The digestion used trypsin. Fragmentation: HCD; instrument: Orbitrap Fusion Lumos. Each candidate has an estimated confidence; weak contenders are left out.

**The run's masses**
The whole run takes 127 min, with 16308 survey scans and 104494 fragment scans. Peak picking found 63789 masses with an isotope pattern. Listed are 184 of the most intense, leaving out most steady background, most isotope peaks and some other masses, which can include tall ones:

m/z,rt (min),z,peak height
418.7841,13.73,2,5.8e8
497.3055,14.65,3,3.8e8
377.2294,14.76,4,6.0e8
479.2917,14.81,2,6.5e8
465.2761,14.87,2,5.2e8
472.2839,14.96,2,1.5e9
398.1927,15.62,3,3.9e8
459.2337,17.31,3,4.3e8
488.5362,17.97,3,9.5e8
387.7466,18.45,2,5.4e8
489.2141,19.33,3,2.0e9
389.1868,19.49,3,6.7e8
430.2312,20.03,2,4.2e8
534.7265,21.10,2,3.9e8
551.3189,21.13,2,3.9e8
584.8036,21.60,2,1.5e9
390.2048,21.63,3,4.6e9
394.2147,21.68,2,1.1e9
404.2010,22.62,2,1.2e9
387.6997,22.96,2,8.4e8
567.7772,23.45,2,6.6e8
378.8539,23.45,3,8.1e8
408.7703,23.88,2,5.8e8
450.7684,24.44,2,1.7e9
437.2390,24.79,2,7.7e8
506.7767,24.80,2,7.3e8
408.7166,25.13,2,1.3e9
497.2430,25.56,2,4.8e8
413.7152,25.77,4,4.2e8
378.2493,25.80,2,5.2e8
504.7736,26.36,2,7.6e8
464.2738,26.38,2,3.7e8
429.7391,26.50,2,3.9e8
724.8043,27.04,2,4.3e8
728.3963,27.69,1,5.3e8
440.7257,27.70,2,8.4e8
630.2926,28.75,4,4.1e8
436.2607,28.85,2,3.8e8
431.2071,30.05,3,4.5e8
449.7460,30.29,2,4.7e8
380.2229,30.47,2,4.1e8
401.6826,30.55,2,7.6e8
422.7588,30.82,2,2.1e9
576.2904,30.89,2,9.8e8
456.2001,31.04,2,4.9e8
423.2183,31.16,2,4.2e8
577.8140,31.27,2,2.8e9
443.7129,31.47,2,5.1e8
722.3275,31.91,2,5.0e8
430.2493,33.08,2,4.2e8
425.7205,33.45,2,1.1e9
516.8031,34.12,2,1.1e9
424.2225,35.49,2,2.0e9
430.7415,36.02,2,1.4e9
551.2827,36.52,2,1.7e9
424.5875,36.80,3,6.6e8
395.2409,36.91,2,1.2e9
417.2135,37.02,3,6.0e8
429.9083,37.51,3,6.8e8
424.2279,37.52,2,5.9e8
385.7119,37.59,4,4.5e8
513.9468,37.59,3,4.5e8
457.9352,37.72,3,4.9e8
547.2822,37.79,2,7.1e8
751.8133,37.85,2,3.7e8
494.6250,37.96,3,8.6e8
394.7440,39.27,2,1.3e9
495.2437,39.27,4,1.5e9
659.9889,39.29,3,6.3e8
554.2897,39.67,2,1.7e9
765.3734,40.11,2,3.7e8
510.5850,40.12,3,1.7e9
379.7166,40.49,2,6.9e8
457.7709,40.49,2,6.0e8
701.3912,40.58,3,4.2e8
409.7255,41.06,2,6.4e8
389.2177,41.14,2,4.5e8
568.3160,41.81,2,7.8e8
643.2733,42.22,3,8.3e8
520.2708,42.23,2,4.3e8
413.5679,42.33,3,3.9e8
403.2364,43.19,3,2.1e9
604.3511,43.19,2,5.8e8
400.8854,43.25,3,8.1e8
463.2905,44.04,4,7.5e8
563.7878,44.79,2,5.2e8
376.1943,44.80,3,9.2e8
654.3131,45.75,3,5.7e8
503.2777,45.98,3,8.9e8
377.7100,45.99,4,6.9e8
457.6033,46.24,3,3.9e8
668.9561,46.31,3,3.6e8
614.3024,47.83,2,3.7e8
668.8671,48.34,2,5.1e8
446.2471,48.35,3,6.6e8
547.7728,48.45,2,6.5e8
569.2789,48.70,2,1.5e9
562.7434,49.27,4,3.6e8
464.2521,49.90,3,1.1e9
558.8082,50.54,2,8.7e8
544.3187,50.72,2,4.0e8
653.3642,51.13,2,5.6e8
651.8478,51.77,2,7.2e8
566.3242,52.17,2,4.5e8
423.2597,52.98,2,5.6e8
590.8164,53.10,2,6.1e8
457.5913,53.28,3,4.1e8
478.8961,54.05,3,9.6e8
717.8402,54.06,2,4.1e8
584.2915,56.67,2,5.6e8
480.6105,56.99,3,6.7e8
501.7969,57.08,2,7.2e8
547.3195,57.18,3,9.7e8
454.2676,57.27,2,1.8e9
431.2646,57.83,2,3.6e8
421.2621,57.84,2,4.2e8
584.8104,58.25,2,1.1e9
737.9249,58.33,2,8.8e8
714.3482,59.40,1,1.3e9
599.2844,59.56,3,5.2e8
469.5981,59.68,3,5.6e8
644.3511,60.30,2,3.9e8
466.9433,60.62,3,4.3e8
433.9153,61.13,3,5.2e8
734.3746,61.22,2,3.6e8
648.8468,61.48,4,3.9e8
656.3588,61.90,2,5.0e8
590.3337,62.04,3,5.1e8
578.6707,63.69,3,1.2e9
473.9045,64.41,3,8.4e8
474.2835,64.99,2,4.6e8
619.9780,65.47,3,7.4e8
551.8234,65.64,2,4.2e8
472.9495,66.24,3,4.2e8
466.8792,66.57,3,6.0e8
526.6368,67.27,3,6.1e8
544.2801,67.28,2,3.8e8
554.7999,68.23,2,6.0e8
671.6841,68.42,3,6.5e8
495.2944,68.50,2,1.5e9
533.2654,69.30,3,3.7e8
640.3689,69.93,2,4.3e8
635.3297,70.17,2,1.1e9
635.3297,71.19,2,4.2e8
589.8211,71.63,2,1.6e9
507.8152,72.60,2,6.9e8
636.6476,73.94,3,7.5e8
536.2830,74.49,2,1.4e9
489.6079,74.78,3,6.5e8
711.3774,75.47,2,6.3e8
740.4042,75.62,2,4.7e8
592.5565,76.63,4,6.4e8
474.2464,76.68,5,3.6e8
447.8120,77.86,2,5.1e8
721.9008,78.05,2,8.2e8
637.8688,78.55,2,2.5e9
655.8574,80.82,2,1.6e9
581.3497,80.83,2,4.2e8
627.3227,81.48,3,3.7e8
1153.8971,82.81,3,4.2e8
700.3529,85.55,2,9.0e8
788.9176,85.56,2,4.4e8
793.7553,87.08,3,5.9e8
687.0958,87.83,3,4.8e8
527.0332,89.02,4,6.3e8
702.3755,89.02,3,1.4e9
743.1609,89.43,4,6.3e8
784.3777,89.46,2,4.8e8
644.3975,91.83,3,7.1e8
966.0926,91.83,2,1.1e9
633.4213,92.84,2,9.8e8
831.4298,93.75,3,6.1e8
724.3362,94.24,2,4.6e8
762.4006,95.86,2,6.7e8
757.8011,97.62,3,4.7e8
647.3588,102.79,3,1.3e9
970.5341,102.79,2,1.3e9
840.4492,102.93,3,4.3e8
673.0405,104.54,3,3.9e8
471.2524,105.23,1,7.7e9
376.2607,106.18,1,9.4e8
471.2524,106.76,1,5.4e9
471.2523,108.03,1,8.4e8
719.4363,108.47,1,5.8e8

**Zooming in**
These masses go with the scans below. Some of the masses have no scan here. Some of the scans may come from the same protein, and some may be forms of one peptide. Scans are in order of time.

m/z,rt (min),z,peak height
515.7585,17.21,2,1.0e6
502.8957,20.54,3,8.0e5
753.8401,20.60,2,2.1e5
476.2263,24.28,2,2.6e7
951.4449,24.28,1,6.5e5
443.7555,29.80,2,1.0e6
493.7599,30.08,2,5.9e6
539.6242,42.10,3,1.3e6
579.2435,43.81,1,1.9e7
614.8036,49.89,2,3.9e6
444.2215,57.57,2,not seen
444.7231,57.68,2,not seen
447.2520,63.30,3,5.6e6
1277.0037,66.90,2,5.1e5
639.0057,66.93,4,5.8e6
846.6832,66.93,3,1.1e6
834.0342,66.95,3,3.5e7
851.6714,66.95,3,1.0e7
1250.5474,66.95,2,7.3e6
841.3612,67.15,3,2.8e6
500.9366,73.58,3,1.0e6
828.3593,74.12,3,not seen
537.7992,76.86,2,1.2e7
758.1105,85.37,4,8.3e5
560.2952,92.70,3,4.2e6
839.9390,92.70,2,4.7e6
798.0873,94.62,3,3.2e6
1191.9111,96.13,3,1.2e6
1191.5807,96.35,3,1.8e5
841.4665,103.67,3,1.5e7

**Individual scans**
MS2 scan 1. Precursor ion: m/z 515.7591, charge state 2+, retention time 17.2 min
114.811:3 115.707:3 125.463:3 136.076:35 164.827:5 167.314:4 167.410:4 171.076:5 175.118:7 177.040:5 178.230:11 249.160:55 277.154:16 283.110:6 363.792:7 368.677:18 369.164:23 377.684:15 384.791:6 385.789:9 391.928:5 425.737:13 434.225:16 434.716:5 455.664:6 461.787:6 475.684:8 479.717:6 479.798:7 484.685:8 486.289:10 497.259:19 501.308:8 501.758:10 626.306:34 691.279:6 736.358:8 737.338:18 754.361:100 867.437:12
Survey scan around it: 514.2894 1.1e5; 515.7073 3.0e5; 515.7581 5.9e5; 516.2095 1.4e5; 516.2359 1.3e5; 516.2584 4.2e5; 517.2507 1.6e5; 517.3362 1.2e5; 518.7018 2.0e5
Annotated peaks: 754.361 is y6; 249.160 is a2; 136.076 is immonium Y; 626.306 is y5; 369.164 is y6-NH3++; 497.259 is y4; 737.338 is y6-NH3; 368.677 is y6-H2O++; 434.225 is y7++; 277.154 is b2; 377.684 is y6++; 867.437 is y7; 736.358 is y6-H2O; 175.118 is y1
Assignment: YLQEQGHR, 99%

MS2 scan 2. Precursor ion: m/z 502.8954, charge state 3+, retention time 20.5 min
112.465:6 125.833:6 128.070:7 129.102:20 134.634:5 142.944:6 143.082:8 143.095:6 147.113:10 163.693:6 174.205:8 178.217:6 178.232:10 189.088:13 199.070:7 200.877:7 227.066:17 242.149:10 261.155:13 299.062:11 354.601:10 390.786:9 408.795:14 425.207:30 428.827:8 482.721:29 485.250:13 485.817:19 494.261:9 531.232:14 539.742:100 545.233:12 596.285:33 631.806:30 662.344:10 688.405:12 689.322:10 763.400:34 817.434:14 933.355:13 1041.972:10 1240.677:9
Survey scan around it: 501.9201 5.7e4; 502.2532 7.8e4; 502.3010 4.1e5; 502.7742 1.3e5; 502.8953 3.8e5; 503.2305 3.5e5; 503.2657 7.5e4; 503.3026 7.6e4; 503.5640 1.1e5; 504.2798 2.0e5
Annotated peaks: 539.742 is y9++; 596.285 is y10++; 425.207 is y7++; 631.806 is y11++; 482.721 is y8++; 129.102 is y1-H2O; 227.066 is b2-H2O; 531.232 is y9-NH3++; 261.155 is y2; 689.322 is y12++; 147.113 is y1
Assignment: EDALNDTRDSENK, 99%

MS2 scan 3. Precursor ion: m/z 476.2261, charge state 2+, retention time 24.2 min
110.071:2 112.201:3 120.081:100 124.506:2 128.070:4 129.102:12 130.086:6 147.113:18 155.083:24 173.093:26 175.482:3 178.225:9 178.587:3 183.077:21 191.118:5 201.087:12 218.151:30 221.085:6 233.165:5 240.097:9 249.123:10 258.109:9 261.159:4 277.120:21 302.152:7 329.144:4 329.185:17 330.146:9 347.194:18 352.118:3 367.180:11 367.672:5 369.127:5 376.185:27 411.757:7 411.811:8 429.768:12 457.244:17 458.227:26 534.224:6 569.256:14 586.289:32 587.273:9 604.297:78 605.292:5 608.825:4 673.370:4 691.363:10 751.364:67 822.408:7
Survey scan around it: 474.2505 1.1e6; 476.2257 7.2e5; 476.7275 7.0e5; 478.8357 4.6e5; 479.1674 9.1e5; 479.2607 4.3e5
Annotated peaks: 120.081 is immonium F; 604.297 is y5; 751.364 is y6; 586.289 is y5-H2O; 218.151 is y2; 376.185 is y6++; 458.227 is y4-NH3; 173.093 is a2; 183.077 is b2-H2O; 277.120 is int. FE; 347.194 is y3; 147.113 is y1; 329.185 is y3-H2O; 457.244 is y4-H2O; 129.102 is y1-H2O; 201.087 is b2; 367.180 is y6-H2O++; 249.123 is int. FE-CO; 330.146 is b3-H2O; 587.273 is y5-NH3; 258.109 is int. EQ; 240.097 is int. EQ-H2O; 822.408 is y7; 534.224 is int. FEQE; 130.086 is y1-NH3; 367.672 is y6-NH3++; 329.144 is int. QEA
Assignment: EAFEQEAK, 99%

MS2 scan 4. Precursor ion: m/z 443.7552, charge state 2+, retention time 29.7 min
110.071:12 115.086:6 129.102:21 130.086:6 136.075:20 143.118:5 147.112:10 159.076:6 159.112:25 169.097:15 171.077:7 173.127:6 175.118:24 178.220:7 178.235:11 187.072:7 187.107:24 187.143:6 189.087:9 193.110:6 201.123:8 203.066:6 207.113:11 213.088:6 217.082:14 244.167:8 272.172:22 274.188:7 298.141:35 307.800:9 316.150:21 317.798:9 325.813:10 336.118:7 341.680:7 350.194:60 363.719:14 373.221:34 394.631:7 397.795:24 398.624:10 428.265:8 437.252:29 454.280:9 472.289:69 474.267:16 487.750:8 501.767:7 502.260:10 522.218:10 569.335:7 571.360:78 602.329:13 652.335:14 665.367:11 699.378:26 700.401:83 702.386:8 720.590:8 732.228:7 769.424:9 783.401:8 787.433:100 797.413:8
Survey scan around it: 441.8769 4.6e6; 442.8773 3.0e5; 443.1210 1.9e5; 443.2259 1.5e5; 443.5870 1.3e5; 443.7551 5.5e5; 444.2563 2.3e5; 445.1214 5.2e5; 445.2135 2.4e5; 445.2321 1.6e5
Annotated peaks: 787.433 is y7; 700.401 is y6; 571.360 is y5; 472.289 is y4; 298.141 is b3-H2O; 373.221 is y3; 159.112 is a2; 175.118 is y1; 187.107 is b2; 272.172 is y2; 316.150 is b3; 169.097 is b2-H2O; 217.082 is int. SE; 189.087 is int. SE-CO; 769.424 is y7-H2O; 454.280 is y4-H2O; 201.123 is int. VT; 173.127 is int. VT-CO
Assignment: VSEVVTPR, 99%

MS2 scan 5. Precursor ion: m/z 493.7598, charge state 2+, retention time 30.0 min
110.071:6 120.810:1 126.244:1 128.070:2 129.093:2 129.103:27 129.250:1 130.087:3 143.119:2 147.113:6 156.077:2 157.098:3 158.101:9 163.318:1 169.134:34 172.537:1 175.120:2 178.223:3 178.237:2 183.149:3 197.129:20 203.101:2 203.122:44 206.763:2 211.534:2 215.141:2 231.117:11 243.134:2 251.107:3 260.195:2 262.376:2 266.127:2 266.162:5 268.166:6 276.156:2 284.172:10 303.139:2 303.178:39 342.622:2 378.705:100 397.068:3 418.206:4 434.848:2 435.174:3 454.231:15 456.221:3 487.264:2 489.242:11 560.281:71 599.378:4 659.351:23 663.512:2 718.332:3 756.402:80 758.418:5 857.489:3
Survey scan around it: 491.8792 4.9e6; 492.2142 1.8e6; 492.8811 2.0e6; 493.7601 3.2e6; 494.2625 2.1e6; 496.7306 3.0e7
Annotated peaks: 378.705 is y7++; 756.402 is y7; 560.281 is y5; 203.122 is a2; 303.178 is y2; 169.134 is int. VP-CO; 659.351 is y6; 197.129 is int. VP; 454.231 is int. PVAAD; 489.242 is y4; 231.117 is b2; 268.166 is int. PVA; 418.206 is y3; 175.120 is y1
Assignment: MVPVAADQR, 99%

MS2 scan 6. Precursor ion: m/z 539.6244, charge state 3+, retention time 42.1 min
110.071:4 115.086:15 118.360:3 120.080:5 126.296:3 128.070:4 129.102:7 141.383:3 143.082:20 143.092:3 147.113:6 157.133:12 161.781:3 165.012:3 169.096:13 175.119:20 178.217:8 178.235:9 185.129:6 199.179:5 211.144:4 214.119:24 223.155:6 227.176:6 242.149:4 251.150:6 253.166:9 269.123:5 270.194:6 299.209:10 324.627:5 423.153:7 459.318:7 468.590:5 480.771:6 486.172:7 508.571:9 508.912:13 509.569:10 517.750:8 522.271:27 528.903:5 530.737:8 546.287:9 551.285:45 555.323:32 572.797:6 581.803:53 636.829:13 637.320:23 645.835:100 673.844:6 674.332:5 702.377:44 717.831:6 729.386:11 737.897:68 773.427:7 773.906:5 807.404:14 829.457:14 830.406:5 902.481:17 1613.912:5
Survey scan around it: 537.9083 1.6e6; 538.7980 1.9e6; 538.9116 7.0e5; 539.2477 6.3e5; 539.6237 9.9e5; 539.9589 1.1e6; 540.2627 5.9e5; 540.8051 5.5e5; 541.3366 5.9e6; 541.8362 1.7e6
Annotated peaks: 645.835 is y11++; 737.897 is y13++; 581.803 is y10++; 702.377 is y12++; 214.119 is b3; 637.320 is y11-NH3++; 143.082 is b2; 115.086 is a2; 636.829 is y11-H2O++; 157.133 is int. AI-CO; 729.386 is y13-NH3++; 546.287 is y9++; 773.427 is y14++; 459.318 is y3; 129.102 is y1-H2O; 185.129 is int. AI; 147.113 is y1; 572.797 is y10-H2O++; 480.771 is y8++; 468.590 is y12+++; 242.149 is int. IQ
Assignment: AAAIQAMSLDADRRK, 99%

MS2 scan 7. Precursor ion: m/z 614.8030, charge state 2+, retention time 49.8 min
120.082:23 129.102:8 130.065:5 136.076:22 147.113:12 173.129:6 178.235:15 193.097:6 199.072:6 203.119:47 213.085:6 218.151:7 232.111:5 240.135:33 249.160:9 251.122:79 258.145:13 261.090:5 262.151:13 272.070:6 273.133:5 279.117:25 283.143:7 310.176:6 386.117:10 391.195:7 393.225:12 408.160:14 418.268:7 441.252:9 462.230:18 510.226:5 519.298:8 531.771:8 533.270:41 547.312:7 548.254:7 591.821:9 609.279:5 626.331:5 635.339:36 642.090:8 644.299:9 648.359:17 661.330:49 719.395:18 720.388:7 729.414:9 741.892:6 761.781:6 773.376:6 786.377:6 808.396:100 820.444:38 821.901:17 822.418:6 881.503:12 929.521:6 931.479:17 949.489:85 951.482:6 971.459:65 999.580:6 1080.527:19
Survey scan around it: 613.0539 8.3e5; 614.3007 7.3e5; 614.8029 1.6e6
Annotated peaks: 808.396 is y7; 971.459 is y8; 661.330 is y6; 533.270 is y5; 240.135 is b3-H2O; 120.082 is immonium F; 136.076 is immonium Y; 462.230 is y4; 258.145 is b3; 262.151 is y2; 644.299 is y6-NH3; 391.195 is y3
Assignment: GSLYFQAAESR, 99%

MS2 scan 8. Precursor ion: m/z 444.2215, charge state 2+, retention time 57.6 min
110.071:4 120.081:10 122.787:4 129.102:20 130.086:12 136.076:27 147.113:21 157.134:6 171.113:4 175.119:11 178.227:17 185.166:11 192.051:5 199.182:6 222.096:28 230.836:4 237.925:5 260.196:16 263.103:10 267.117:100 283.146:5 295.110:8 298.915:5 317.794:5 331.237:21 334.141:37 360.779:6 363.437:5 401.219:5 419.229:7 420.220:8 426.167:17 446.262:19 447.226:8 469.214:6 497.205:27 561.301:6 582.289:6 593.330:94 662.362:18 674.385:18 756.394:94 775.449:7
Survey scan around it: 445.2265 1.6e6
Annotated peaks: 267.117 is a2; 756.394 is y6; 593.330 is y5; 334.141 is int. FDA; 497.205 is int. YFDA; 136.076 is immonium Y; 331.237 is y3; 147.113 is y1; 129.102 is y1-H2O; 446.262 is y4; 426.167 is int. YFD; 260.196 is y2; 130.086 is y1-NH3; 120.081 is immonium F; 263.103 is int. FD; 295.110 is b2; 447.226 is int. FDAI
Assignment: MYFDAIK, 99%

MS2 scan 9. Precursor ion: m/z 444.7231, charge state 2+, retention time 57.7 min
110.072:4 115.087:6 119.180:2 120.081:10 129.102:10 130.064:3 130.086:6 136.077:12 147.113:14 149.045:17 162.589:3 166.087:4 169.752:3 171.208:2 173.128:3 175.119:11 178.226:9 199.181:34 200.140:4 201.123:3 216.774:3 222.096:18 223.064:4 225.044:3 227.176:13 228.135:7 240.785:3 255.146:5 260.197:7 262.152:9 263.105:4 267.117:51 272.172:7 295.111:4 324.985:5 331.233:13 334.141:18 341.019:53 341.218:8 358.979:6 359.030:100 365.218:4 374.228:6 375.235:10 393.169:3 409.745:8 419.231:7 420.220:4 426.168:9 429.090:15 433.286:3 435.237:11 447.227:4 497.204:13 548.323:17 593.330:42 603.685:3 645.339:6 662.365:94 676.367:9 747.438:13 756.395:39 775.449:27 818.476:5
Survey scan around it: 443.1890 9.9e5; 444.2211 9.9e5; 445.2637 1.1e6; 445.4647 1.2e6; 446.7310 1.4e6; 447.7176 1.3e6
Annotated peaks: 267.117 is a2; 593.330 is y5; 756.395 is y6; 334.141 is int. FDA; 147.113 is y1; 331.233 is y3; 497.204 is int. YFDA; 136.077 is immonium Y; 129.102 is y1-H2O; 120.081 is immonium F; 426.168 is int. YFD; 260.197 is y2; 130.086 is y1-NH3; 295.111 is b2; 447.227 is int. FDAI
Assignment: MYFDAIK selected as M+1, 95%

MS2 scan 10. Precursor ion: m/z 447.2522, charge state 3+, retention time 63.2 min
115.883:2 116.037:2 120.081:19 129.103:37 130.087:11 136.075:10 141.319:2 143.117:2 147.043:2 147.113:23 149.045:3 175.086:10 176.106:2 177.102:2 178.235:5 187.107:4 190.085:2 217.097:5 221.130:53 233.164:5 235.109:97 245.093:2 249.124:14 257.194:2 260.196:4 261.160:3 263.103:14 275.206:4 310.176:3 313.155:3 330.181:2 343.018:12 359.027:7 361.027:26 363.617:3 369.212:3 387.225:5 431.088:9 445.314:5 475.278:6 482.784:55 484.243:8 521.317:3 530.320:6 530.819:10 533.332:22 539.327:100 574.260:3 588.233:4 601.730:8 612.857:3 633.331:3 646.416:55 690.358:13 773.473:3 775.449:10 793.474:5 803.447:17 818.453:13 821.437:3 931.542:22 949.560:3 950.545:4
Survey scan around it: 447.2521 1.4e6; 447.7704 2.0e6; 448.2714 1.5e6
Annotated peaks: 539.327 is y9++; 235.109 is a2; 482.784 is y8++; 129.103 is y1-H2O; 147.113 is y1; 120.081 is immonium F; 263.103 is b2; 130.087 is y1-NH3; 530.320 is y9-H2O++; 233.164 is int. FI-CO; 445.314 is y4; 275.206 is y2; 612.857 is y10++; 261.160 is int. FI; 245.093 is b2-H2O
Assignment: DFISRFEGLKK, 99%

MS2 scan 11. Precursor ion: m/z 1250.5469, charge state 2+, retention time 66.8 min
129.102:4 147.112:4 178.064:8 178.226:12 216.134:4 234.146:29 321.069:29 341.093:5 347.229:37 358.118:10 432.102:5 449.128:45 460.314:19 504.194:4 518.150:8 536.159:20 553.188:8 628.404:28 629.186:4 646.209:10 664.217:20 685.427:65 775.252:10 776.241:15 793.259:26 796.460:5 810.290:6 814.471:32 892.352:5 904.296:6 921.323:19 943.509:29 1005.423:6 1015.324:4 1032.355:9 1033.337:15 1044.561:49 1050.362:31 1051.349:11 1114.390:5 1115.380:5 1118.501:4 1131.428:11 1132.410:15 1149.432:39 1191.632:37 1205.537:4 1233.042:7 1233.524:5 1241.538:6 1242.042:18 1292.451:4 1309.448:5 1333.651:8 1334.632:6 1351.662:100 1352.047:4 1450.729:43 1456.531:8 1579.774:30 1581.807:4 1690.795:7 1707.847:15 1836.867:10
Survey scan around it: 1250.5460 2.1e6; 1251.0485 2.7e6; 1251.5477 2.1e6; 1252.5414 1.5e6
Annotated peaks: 1351.662 is y12; 685.427 is y7; 1044.561 is y10; 449.128 is b3; 1450.729 is y13; 1149.432 is b9; 347.229 is y3; 1191.632 is y11; 814.471 is y8; 1050.362 is b8; 1579.774 is y14; 234.146 is y2; 943.509 is y9; 321.069 is b2; 628.404 is y6; 793.259 is b6; 536.159 is b4; 664.217 is b5; 921.323 is b7; 460.314 is y4; 1242.042 is prec-NH3++; 1033.337 is b8-NH3; 1707.847 is y15; 776.241 is b6-NH3; 1132.410 is b9-NH3; 1131.428 is b9-H2O; 775.252 is b6-H2O; 1836.867 is y16; 646.209 is b5-H2O; 1032.355 is b8-H2O; 518.150 is b4-H2O; 1333.651 is y12-H2O; 1456.531 is b11; 1690.795 is y15-NH3; 904.296 is b7-NH3; 1241.538 is prec-H2O++; 1334.632 is y12-NH3; 432.102 is b3-NH3; 1309.448 is b10; 796.460 is y8-H2O; 147.112 is y1; 216.134 is y2-H2O; 1292.451 is b10-NH3; 129.102 is y1-H2O
Assignment: C[Carbamidomethyl]C[Carbamidomethyl]QSQEQEVC[Carbamidomethyl]FTEEGPALISK, 99%

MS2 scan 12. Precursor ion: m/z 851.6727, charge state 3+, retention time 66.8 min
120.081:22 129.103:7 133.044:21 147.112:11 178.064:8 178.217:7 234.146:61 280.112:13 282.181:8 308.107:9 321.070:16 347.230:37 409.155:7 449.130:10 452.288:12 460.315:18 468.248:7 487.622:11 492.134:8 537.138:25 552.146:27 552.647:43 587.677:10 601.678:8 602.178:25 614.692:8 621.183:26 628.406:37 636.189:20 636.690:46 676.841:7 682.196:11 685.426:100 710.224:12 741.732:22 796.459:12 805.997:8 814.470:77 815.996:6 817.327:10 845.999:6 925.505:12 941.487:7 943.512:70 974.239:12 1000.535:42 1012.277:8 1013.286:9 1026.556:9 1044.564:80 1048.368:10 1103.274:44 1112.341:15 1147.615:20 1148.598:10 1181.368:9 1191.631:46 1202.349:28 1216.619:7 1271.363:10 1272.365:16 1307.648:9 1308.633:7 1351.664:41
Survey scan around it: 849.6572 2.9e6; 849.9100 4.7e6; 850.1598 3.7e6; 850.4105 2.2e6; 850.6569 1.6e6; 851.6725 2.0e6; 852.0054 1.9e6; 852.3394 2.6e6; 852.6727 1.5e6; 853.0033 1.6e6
Compared with scan 11, the neutral mass is about 52.92 Da heavier. Shared peaks include that scan's y4, y6, y7, y8, y9, y10, y11 and y12. Moved by the same mass: that scan's b7 to 974.239, b8 to 1103.274, b9 to 1202.349.
Annotated peaks: 685.426 is y7; 1044.564 is y10; 814.470 is y8; 943.512 is y9; 234.146 is y2; 1191.631 is y11; 1103.274 is b8; 1351.664 is y12; 628.406 is y6; 347.230 is y3; 1202.349 is b9; 120.081 is immonium F; 133.044 is a1; 460.315 is y4; 321.070 is b2; 280.112 is int. C[Carbamidomethyl]F-CO; 925.505 is y9-H2O; 796.459 is y8-H2O; 974.239 is b7; 147.112 is y1; 449.130 is b3; 1026.556 is y10-H2O; 308.107 is int. C[Carbamidomethyl]F; 282.181 is int. PAL; 409.155 is int. C[Carbamidomethyl]FT; 129.103 is y1-H2O; 845.999 is prec-NH3+++
Assignment: C[Carbamidomethyl]C[Carbamidomethyl]QSQEQEVC[Carbamidomethyl]FTEEGPALISK, carrying an iron(III) ion in place of three protons (+52.911 Da) at an undetermined site, 90%

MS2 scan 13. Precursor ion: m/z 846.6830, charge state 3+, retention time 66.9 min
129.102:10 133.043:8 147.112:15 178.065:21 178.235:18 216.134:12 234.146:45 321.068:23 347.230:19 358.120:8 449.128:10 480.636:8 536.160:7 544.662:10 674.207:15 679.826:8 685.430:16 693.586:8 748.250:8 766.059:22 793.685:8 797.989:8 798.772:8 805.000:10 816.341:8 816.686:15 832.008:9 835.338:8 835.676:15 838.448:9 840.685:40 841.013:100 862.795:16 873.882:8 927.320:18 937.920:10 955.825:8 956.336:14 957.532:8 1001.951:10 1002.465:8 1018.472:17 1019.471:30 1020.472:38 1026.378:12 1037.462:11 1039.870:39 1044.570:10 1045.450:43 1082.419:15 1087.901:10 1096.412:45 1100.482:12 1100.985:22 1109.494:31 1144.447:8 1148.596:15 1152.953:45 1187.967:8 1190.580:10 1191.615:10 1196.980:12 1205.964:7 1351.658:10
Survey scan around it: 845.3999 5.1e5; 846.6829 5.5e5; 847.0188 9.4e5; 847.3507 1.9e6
Relative to scan 11, this peptide measures about 37.95 Da heavier. Recurring here: scan 11's b4, y1, y2, y3, y7, y10, y11 and y12.
Annotated peaks: 841.013 is prec-NH3+++; 234.146 is y2; 1045.450 is y18++; 840.685 is prec-H2O+++; 1109.494 is y19++; 321.068 is b2; 1100.985 is y19-NH3++; 347.230 is y3; 685.430 is y7; 147.112 is y1; 216.134 is y2-H2O; 1100.482 is y19-H2O++; 1351.658 is y12; 129.102 is y1-H2O; 1191.615 is y11; 1001.951 is y17++; 449.128 is b3; 937.920 is y16++; 1044.570 is y10; 133.043 is a1; 536.160 is b4
Assignment: C[Carbamidomethyl]C[Carbamidomethyl]QSQEQEVC[Carbamidomethyl]FTEEGPALISK with a calcium ion in place of two protons (+37.947 Da) (unlocalised), 90%

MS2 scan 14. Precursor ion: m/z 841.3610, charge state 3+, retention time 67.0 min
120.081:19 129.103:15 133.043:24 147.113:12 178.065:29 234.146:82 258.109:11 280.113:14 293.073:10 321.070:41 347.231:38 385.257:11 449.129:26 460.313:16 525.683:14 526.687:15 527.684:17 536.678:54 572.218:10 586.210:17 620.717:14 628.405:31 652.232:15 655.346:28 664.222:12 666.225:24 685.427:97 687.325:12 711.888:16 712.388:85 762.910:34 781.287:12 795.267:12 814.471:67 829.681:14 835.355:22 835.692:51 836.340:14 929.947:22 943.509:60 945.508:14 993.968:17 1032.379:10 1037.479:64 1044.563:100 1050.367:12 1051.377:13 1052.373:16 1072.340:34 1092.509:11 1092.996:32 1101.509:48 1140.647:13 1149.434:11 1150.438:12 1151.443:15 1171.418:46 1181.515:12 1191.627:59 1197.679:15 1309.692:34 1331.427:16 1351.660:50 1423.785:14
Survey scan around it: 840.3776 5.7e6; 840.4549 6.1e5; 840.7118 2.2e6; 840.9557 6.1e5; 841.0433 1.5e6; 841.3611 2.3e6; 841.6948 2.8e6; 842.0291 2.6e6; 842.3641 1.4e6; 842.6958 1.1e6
Relative to scan 11, the neutral mass is about 21.98 Da heavier. Recurring here: that scan's y4, y6, y7, y8, y9, y10, y11 and y12. Moved by the same mass: scan 11's b8 to 1072.340, b9 to 1171.418.
Annotated peaks: 1044.563 is y10; 685.427 is y7; 234.146 is y2; 814.471 is y8; 1037.479 is y18++; 943.509 is y9; 1191.627 is y11; 835.692 is prec-NH3+++; 1351.660 is y12; 1101.509 is y19++; 1171.418 is b9; 321.070 is b2; 347.231 is y3; 1072.340 is b8; 1092.996 is y19-NH3++; 628.405 is y6; 449.129 is b3; 133.043 is a1; 835.355 is prec-H2O+++; 120.081 is immonium F; 993.968 is y17++; 460.313 is y4; 129.103 is y1-H2O; 664.222 is b5; 147.113 is y1; 1181.515 is y20++; 1092.509 is y19-H2O++; 258.109 is int. QE; 293.073 is a2
Assignment: C[Carbamidomethyl]C[Carbamidomethyl]QSQEQEVC[Carbamidomethyl]FTEEGPALISK with a sodium ion in place of a proton (+21.982 Da) (unlocalised), 90%

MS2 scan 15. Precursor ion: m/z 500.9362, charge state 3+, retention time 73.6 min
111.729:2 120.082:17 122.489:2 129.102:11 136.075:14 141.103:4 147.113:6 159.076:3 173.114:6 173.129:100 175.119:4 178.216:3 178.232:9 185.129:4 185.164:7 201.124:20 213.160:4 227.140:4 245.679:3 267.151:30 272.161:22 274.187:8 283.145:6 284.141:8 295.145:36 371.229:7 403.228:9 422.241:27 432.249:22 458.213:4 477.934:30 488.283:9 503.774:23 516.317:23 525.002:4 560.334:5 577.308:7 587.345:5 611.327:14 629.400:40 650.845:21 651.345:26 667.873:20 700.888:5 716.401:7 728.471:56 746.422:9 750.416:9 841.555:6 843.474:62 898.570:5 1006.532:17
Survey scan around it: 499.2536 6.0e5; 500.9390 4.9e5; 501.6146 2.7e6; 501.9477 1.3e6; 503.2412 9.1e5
Annotated peaks: 173.129 is a2; 843.474 is y7; 295.145 is int. FF; 267.151 is int. FF-CO; 422.241 is y7++; 651.345 is y10++ 13C; 503.774 is y8++; 272.161 is y5-NH3++; 432.249 is y4; 650.845 is y10++; 201.124 is b2; 120.082 is immonium F; 1006.532 is y8; 136.075 is immonium Y; 129.102 is y1-H2O; 746.422 is y6; 284.141 is int. PW; 577.308 is y9++; 147.113 is y1; 560.334 is y5
Assignment: TVFFYPWKPTSK, 99%

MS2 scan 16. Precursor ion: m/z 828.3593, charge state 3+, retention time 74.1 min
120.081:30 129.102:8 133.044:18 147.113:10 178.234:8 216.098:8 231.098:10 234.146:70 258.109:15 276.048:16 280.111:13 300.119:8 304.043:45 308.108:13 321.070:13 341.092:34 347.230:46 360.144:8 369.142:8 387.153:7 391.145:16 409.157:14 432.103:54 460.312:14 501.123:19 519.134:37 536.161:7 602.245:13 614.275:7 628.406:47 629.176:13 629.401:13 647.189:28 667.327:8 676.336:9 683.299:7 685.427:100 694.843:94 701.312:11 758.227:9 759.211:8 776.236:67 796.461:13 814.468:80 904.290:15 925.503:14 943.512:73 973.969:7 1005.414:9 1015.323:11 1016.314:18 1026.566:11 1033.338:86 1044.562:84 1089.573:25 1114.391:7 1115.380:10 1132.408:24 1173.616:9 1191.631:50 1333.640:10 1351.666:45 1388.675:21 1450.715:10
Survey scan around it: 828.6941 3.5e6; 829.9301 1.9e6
Against scan 11, the neutral mass is about 17.02 Da lighter. Recurring here: that scan's y4, y6, y7, y8, y9, y10, y11 and y12. Moved by the same mass: scan 11's b3 to 432.103, b4 to 519.134, b5 to 647.189, b6 to 776.236, b7 to 904.290.
Annotated peaks: 685.427 is y7; 1033.338 is b8; 1044.562 is y10; 814.468 is y8; 943.512 is y9; 234.146 is y2; 776.236 is b6; 432.103 is b3; 1191.631 is y11; 628.406 is y6; 347.230 is y3; 1351.666 is y12; 519.134 is b4; 120.081 is immonium F; 647.189 is b5; 1132.408 is b9; 501.123 is b4-H2O; 1016.314 is b8-NH3; 133.044 is a1; 391.145 is int. C[Carbamidomethyl]FT-H2O; 904.290 is b7; 258.109 is int. QE; 409.157 is int. C[Carbamidomethyl]FT; 925.503 is y9-H2O; 460.312 is y4; 308.108 is int. C[Carbamidomethyl]F; 280.111 is int. C[Carbamidomethyl]F-CO; 321.070 is b2; 796.461 is y8-H2O; 1015.323 is b8-H2O; 1115.380 is b9-NH3; 147.113 is y1; 1333.640 is y12-H2O; 231.098 is int. TE; 758.227 is b6-H2O; 676.336 is y12++; 1173.616 is y11-H2O; 667.327 is y12-H2O++; 129.102 is y1-H2O; 369.142 is int. EQE-H2O; 759.211 is b6-NH3; 360.144 is int. TEE; 216.098 is int. SQ; 1114.391 is b9-H2O; 387.153 is int. EQE; 973.969 is y17-H2O++
Assignment: C[Carbamidomethyl]C[Carbamidomethyl]Q[Ammonia-loss]SQEQEVC[Carbamidomethyl]FTEEGPALISK, 75%

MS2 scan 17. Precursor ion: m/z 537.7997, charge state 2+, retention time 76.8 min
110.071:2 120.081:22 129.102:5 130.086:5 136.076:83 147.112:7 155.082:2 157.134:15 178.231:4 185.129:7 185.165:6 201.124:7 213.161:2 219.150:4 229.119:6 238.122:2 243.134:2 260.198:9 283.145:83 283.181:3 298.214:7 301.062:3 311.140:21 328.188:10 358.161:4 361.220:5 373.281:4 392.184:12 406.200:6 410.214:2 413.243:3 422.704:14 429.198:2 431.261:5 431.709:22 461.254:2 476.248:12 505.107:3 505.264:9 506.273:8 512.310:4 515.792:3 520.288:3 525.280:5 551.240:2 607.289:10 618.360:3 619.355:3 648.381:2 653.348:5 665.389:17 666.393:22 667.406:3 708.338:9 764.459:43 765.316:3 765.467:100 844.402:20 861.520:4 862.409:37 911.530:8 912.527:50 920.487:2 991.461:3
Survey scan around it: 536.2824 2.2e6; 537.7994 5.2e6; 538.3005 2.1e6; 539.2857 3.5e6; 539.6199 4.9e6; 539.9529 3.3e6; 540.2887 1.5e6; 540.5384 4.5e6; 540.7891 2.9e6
Annotated peaks: 136.076 is immonium Y; 283.145 is a2; 764.459 is y6; 120.081 is immonium F; 311.140 is b2; 665.389 is y5; 392.184 is int. VEY; 505.264 is int. VEYL; 260.198 is y2; 911.530 is y7; 147.112 is y1; 406.200 is int. EYL; 129.102 is y1-H2O; 130.086 is y1-NH3; 373.281 is y3; 410.214 is b3
Assignment: YFVEYLIK, 99%

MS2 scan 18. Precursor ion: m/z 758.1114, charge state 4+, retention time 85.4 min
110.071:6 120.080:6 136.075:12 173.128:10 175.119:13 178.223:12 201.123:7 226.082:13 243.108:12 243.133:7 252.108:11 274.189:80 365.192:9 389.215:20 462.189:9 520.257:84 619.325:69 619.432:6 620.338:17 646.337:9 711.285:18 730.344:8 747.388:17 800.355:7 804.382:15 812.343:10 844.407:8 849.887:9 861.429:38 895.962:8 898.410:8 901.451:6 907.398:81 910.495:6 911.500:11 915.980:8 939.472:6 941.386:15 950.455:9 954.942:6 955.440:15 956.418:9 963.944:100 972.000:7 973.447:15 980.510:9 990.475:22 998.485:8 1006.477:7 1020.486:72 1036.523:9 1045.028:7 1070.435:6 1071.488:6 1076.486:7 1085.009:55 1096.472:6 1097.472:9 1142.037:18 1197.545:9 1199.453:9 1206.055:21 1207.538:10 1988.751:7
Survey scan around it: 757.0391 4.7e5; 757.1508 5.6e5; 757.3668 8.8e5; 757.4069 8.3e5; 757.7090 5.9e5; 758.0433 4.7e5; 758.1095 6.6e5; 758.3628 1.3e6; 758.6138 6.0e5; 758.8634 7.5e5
Annotated peaks: 963.944 is b16++; 520.257 is y4; 907.398 is b15++; 274.189 is y2; 1020.486 is b17++; 619.325 is y5; 1085.009 is b18++; 861.429 is y7; 990.475 is y8; 1206.055 is b20++; 389.215 is y3; 711.285 is b6; 1142.037 is b19++; 747.388 is y6; 804.382 is b20+++; 955.440 is b16-NH3++; 973.447 is y8-NH3; 941.386 is b8; 175.119 is y1; 243.108 is int. NQ; 252.108 is b2; 812.343 is b7; 1036.523 is y17-NH3++; 1197.545 is b20-NH3++; 980.510 is y16++; 849.887 is b14++; 1199.453 is b10; 365.192 is b3; 462.189 is b8-H2O++; 844.407 is y7-NH3; 915.980 is y15++; 730.344 is y6-NH3; 1076.486 is b18-NH3++; 972.000 is y16-NH3++; 800.355 is b13++; 1045.028 is y17++; 243.133 is int. LE; 954.942 is b16-H2O++; 110.071 is immonium H; 1070.435 is b9
Assignment: HNLC[Carbamidomethyl]GETEEEMIRVDILENQVMDVR, 99%

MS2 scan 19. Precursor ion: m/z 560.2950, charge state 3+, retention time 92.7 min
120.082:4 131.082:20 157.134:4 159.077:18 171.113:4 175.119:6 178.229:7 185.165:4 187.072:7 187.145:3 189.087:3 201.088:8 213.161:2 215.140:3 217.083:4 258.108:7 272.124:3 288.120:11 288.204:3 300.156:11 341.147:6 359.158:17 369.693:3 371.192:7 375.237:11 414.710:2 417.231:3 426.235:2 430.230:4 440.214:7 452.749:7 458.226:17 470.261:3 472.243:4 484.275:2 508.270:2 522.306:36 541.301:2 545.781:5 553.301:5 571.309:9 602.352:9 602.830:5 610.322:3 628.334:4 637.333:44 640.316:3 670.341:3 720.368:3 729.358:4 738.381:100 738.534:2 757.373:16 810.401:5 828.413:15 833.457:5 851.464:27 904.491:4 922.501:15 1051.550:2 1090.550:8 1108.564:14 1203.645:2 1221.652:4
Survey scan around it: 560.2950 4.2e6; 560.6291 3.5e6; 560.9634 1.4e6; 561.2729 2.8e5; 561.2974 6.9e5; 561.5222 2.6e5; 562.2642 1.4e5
Annotated peaks: 738.381 is y6; 637.333 is y5; 522.306 is y4; 851.464 is y7; 131.082 is a2; 159.077 is b2; 458.226 is b5; 359.158 is b4; 757.373 is b8; 828.413 is b9; 922.501 is y8; 1108.564 is y10; 375.237 is y3; 288.120 is b3; 300.156 is int. EAV; 571.309 is b6; 1090.550 is y10-H2O; 201.088 is int. AE; 440.214 is b5-H2O; 258.108 is int. GEA; 187.072 is int. GE; 371.192 is int. AEAV; 452.749 is y8-H2O++; 341.147 is b4-H2O; 175.119 is y1; 810.401 is b9-H2O; 545.781 is y10-H2O++; 553.301 is b6-H2O; 833.457 is y7-H2O; 904.491 is y8-H2O; 628.334 is b7; 171.113 is int. AV; 430.230 is a5; 217.083 is int. TD; 1221.652 is y11; 120.082 is immonium F; 185.165 is int. VL-CO; 288.204 is y2; 215.140 is int. LT; 189.087 is int. TD-CO; 610.322 is b7-H2O; 417.231 is y7-H2O++; 369.693 is y6++; 272.124 is int. AEA; 187.145 is int. LT-CO; 720.368 is y6-H2O; 1203.645 is y11-H2O; 1051.550 is y9; 213.161 is int. VL; 426.235 is y7++
Assignment: SAEAVLGEALTDFSLR, 99%

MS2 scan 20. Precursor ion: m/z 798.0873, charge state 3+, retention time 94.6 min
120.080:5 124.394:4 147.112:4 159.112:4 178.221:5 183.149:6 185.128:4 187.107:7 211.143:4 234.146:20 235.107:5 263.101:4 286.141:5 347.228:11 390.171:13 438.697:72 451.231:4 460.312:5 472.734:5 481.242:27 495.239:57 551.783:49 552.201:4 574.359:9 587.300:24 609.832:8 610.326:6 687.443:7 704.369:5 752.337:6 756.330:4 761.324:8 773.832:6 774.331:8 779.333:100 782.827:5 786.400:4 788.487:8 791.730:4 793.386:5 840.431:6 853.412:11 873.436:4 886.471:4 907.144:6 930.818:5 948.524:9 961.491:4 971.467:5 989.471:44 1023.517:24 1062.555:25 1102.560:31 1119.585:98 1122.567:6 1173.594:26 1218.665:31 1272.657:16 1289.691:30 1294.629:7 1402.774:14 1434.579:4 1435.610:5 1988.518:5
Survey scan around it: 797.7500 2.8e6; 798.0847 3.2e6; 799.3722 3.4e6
Annotated peaks: 779.333 is b7; 1119.585 is y10; 438.697 is b8++; 495.239 is b9++; 551.783 is b10++; 989.471 is b9; 1218.665 is y11; 1102.560 is b10; 1289.691 is y12; 1173.594 is b11; 1062.555 is y9; 587.300 is b11++; 234.146 is y2; 1272.657 is b12; 1402.774 is y13; 390.171 is b7++; 347.228 is y3; 948.524 is y8; 574.359 is y5; 761.324 is b7-H2O; 788.487 is y7; 609.832 is y11++; 687.443 is y6; 183.149 is int. PL-CO; 793.386 is b15-H2O++; 971.467 is b9-H2O; 460.312 is y4; 552.201 is b5; 147.112 is y1; 185.128 is int. LA; 211.143 is int. PL
Assignment: HPDSDLNPLLAVGNC[Carbamidomethyl]TLNLLSK selected as M+1, 99%

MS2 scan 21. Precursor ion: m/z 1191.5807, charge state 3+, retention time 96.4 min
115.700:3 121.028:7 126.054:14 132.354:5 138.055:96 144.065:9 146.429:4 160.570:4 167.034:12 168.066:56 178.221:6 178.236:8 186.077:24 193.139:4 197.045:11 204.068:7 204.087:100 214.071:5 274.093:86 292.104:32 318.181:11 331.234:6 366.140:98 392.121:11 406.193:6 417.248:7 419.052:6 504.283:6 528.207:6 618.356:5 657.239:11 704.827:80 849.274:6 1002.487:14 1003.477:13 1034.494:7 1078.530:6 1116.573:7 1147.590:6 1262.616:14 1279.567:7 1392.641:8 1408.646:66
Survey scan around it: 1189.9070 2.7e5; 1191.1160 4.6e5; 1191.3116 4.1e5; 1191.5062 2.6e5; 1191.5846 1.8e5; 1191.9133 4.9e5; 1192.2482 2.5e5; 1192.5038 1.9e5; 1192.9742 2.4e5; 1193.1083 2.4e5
Annotated peaks: 704.827 is y13++; 1408.646 is y13; 1002.487 is y19-H2O++; 318.181 is b3; 1392.641 is b12; 417.248 is b4; 1279.567 is b11; 406.193 is y4; 618.356 is y6
Assignment: GFIVFNNDDWALSATLQTGLPPGTYC[Carbamidomethyl]DVISGDK selected as M+1, 60%

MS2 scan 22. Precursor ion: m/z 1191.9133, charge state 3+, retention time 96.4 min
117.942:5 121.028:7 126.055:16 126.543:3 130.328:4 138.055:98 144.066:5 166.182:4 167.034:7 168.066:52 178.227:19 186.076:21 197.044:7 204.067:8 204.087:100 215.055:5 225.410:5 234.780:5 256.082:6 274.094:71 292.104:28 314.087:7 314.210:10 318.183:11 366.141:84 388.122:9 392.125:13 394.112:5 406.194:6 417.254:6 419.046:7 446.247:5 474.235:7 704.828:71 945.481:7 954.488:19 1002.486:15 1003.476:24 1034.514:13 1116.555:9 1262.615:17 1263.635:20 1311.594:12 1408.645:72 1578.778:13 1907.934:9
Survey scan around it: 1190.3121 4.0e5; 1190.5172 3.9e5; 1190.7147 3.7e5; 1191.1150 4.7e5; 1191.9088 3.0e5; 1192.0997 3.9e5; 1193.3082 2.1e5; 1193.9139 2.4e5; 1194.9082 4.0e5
Annotated peaks: 1408.645 is y13; 704.828 is y13++; 1002.486 is y19-H2O++; 1311.594 is y12; 318.183 is b3; 417.254 is b4; 406.194 is y4
Assignment: GFIVFNNDDWALSATLQTGLPPGTYC[Carbamidomethyl]DVISGDK selected as M+2, 55%

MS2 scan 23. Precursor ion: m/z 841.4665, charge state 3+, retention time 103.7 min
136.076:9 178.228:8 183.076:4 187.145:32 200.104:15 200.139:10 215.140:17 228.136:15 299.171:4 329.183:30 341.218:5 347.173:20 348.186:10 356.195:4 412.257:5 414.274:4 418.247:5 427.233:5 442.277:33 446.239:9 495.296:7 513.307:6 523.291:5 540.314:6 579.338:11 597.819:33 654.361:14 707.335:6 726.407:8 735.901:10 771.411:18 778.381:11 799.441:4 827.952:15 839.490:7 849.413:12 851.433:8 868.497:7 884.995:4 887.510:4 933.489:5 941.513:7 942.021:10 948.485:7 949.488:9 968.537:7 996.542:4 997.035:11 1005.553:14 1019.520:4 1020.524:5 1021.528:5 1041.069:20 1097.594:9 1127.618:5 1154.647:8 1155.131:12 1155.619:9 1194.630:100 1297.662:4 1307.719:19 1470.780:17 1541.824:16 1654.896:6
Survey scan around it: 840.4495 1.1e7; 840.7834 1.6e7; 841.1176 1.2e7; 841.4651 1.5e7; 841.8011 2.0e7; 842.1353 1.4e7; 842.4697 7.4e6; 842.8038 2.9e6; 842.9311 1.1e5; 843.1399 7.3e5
Annotated peaks: 1194.630 is y10; 442.277 is y4; 597.819 is y10++; 187.145 is a2; 329.183 is b3; 1041.069 is b18++; 1307.719 is y11; 771.411 is y13++; 1470.780 is y12; 215.140 is b2; 1541.824 is y13; 827.952 is y14++; 228.136 is int. LN; 654.361 is y11++; 1005.553 is y17++; 997.035 is y17-NH3++; 579.338 is y5; 735.901 is y12++; 200.139 is int. LN-CO; 942.021 is y16++ 13C; 1097.594 is y9; 136.076 is immonium Y; 1154.647 is y20++; 726.407 is y6; 941.513 is y16++; 868.497 is b8; 495.296 is b5-H2O; 968.537 is y8; 839.490 is y7; 1654.896 is y14; 513.307 is b5; 412.257 is int. LNLA; 427.233 is int. NLAQ; 341.218 is int. LNL; 299.171 is int. NLA; 996.542 is y17-H2O++; 356.195 is int. QNL
Assignment: TLNLAQNLLAYLPEELFHPLGR, 99%
Probably mixed in: AQFVPLPVSVSVEFAVAATDC[Carbamidomethyl]IAK (3+, m/z 840.45): 200.104 is b2; 347.173 is b3; 446.239 is b4; 778.381 is y7; 849.413 is y8; 948.485 is y9; 1019.520 is y10

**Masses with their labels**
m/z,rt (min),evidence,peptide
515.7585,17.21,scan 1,YLQEQGHR
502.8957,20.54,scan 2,EDALNDTRDSENK
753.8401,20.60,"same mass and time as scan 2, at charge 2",EDALNDTRDSENK
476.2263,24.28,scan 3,EAFEQEAK
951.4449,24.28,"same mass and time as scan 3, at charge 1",EAFEQEAK
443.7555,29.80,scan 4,VSEVVTPR
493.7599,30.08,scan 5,MVPVAADQR
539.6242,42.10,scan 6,AAAIQAMSLDADRRK
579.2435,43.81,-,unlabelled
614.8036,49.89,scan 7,GSLYFQAAESR
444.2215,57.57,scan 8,MYFDAIK
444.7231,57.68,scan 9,MYFDAIK selected as M+1
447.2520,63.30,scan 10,DFISRFEGLKK
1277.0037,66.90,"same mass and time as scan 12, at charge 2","C[Carbamidomethyl]C[Carbamidomethyl]QSQEQEVC[Carbamidomethyl]FTEEGPALISK plus an iron(III) ion in place of three protons (+52.911 Da), site not determined"
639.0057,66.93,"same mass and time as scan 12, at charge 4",C[Carbamidomethyl]C[Carbamidomethyl]QSQEQEVC[Carbamidomethyl]FTEEGPALISK + an iron(III) ion in place of three protons (+52.911 Da) (site open)
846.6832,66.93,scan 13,"C[Carbamidomethyl]C[Carbamidomethyl]QSQEQEVC[Carbamidomethyl]FTEEGPALISK, carrying a calcium ion in place of two protons (+37.947 Da) at an undetermined site"
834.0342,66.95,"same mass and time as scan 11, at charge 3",C[Carbamidomethyl]C[Carbamidomethyl]QSQEQEVC[Carbamidomethyl]FTEEGPALISK
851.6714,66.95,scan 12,"C[Carbamidomethyl]C[Carbamidomethyl]QSQEQEVC[Carbamidomethyl]FTEEGPALISK and an iron(III) ion in place of three protons (+52.911 Da), position not fixed by the fragments"
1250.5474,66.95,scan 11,C[Carbamidomethyl]C[Carbamidomethyl]QSQEQEVC[Carbamidomethyl]FTEEGPALISK
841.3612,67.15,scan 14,"C[Carbamidomethyl]C[Carbamidomethyl]QSQEQEVC[Carbamidomethyl]FTEEGPALISK, carrying a sodium ion in place of a proton (+21.982 Da) at an undetermined site"
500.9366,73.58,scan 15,TVFFYPWKPTSK
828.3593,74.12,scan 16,C[Carbamidomethyl]C[Carbamidomethyl]Q[Ammonia-loss]SQEQEVC[Carbamidomethyl]FTEEGPALISK (uncertain)
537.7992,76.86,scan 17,YFVEYLIK
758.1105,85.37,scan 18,HNLC[Carbamidomethyl]GETEEEMIRVDILENQVMDVR
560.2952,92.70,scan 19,SAEAVLGEALTDFSLR
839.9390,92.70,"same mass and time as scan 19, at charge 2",SAEAVLGEALTDFSLR
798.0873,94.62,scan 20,HPDSDLNPLLAVGNC[Carbamidomethyl]TLNLLSK selected as M+1
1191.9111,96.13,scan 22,GFIVFNNDDWALSATLQTGLPPGTYC[Carbamidomethyl]DVISGDK selected as M+2 (uncertain)
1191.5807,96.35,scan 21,GFIVFNNDDWALSATLQTGLPPGTYC[Carbamidomethyl]DVISGDK selected as M+1 (uncertain)
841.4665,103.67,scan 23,TLNLAQNLLAYLPEELFHPLGR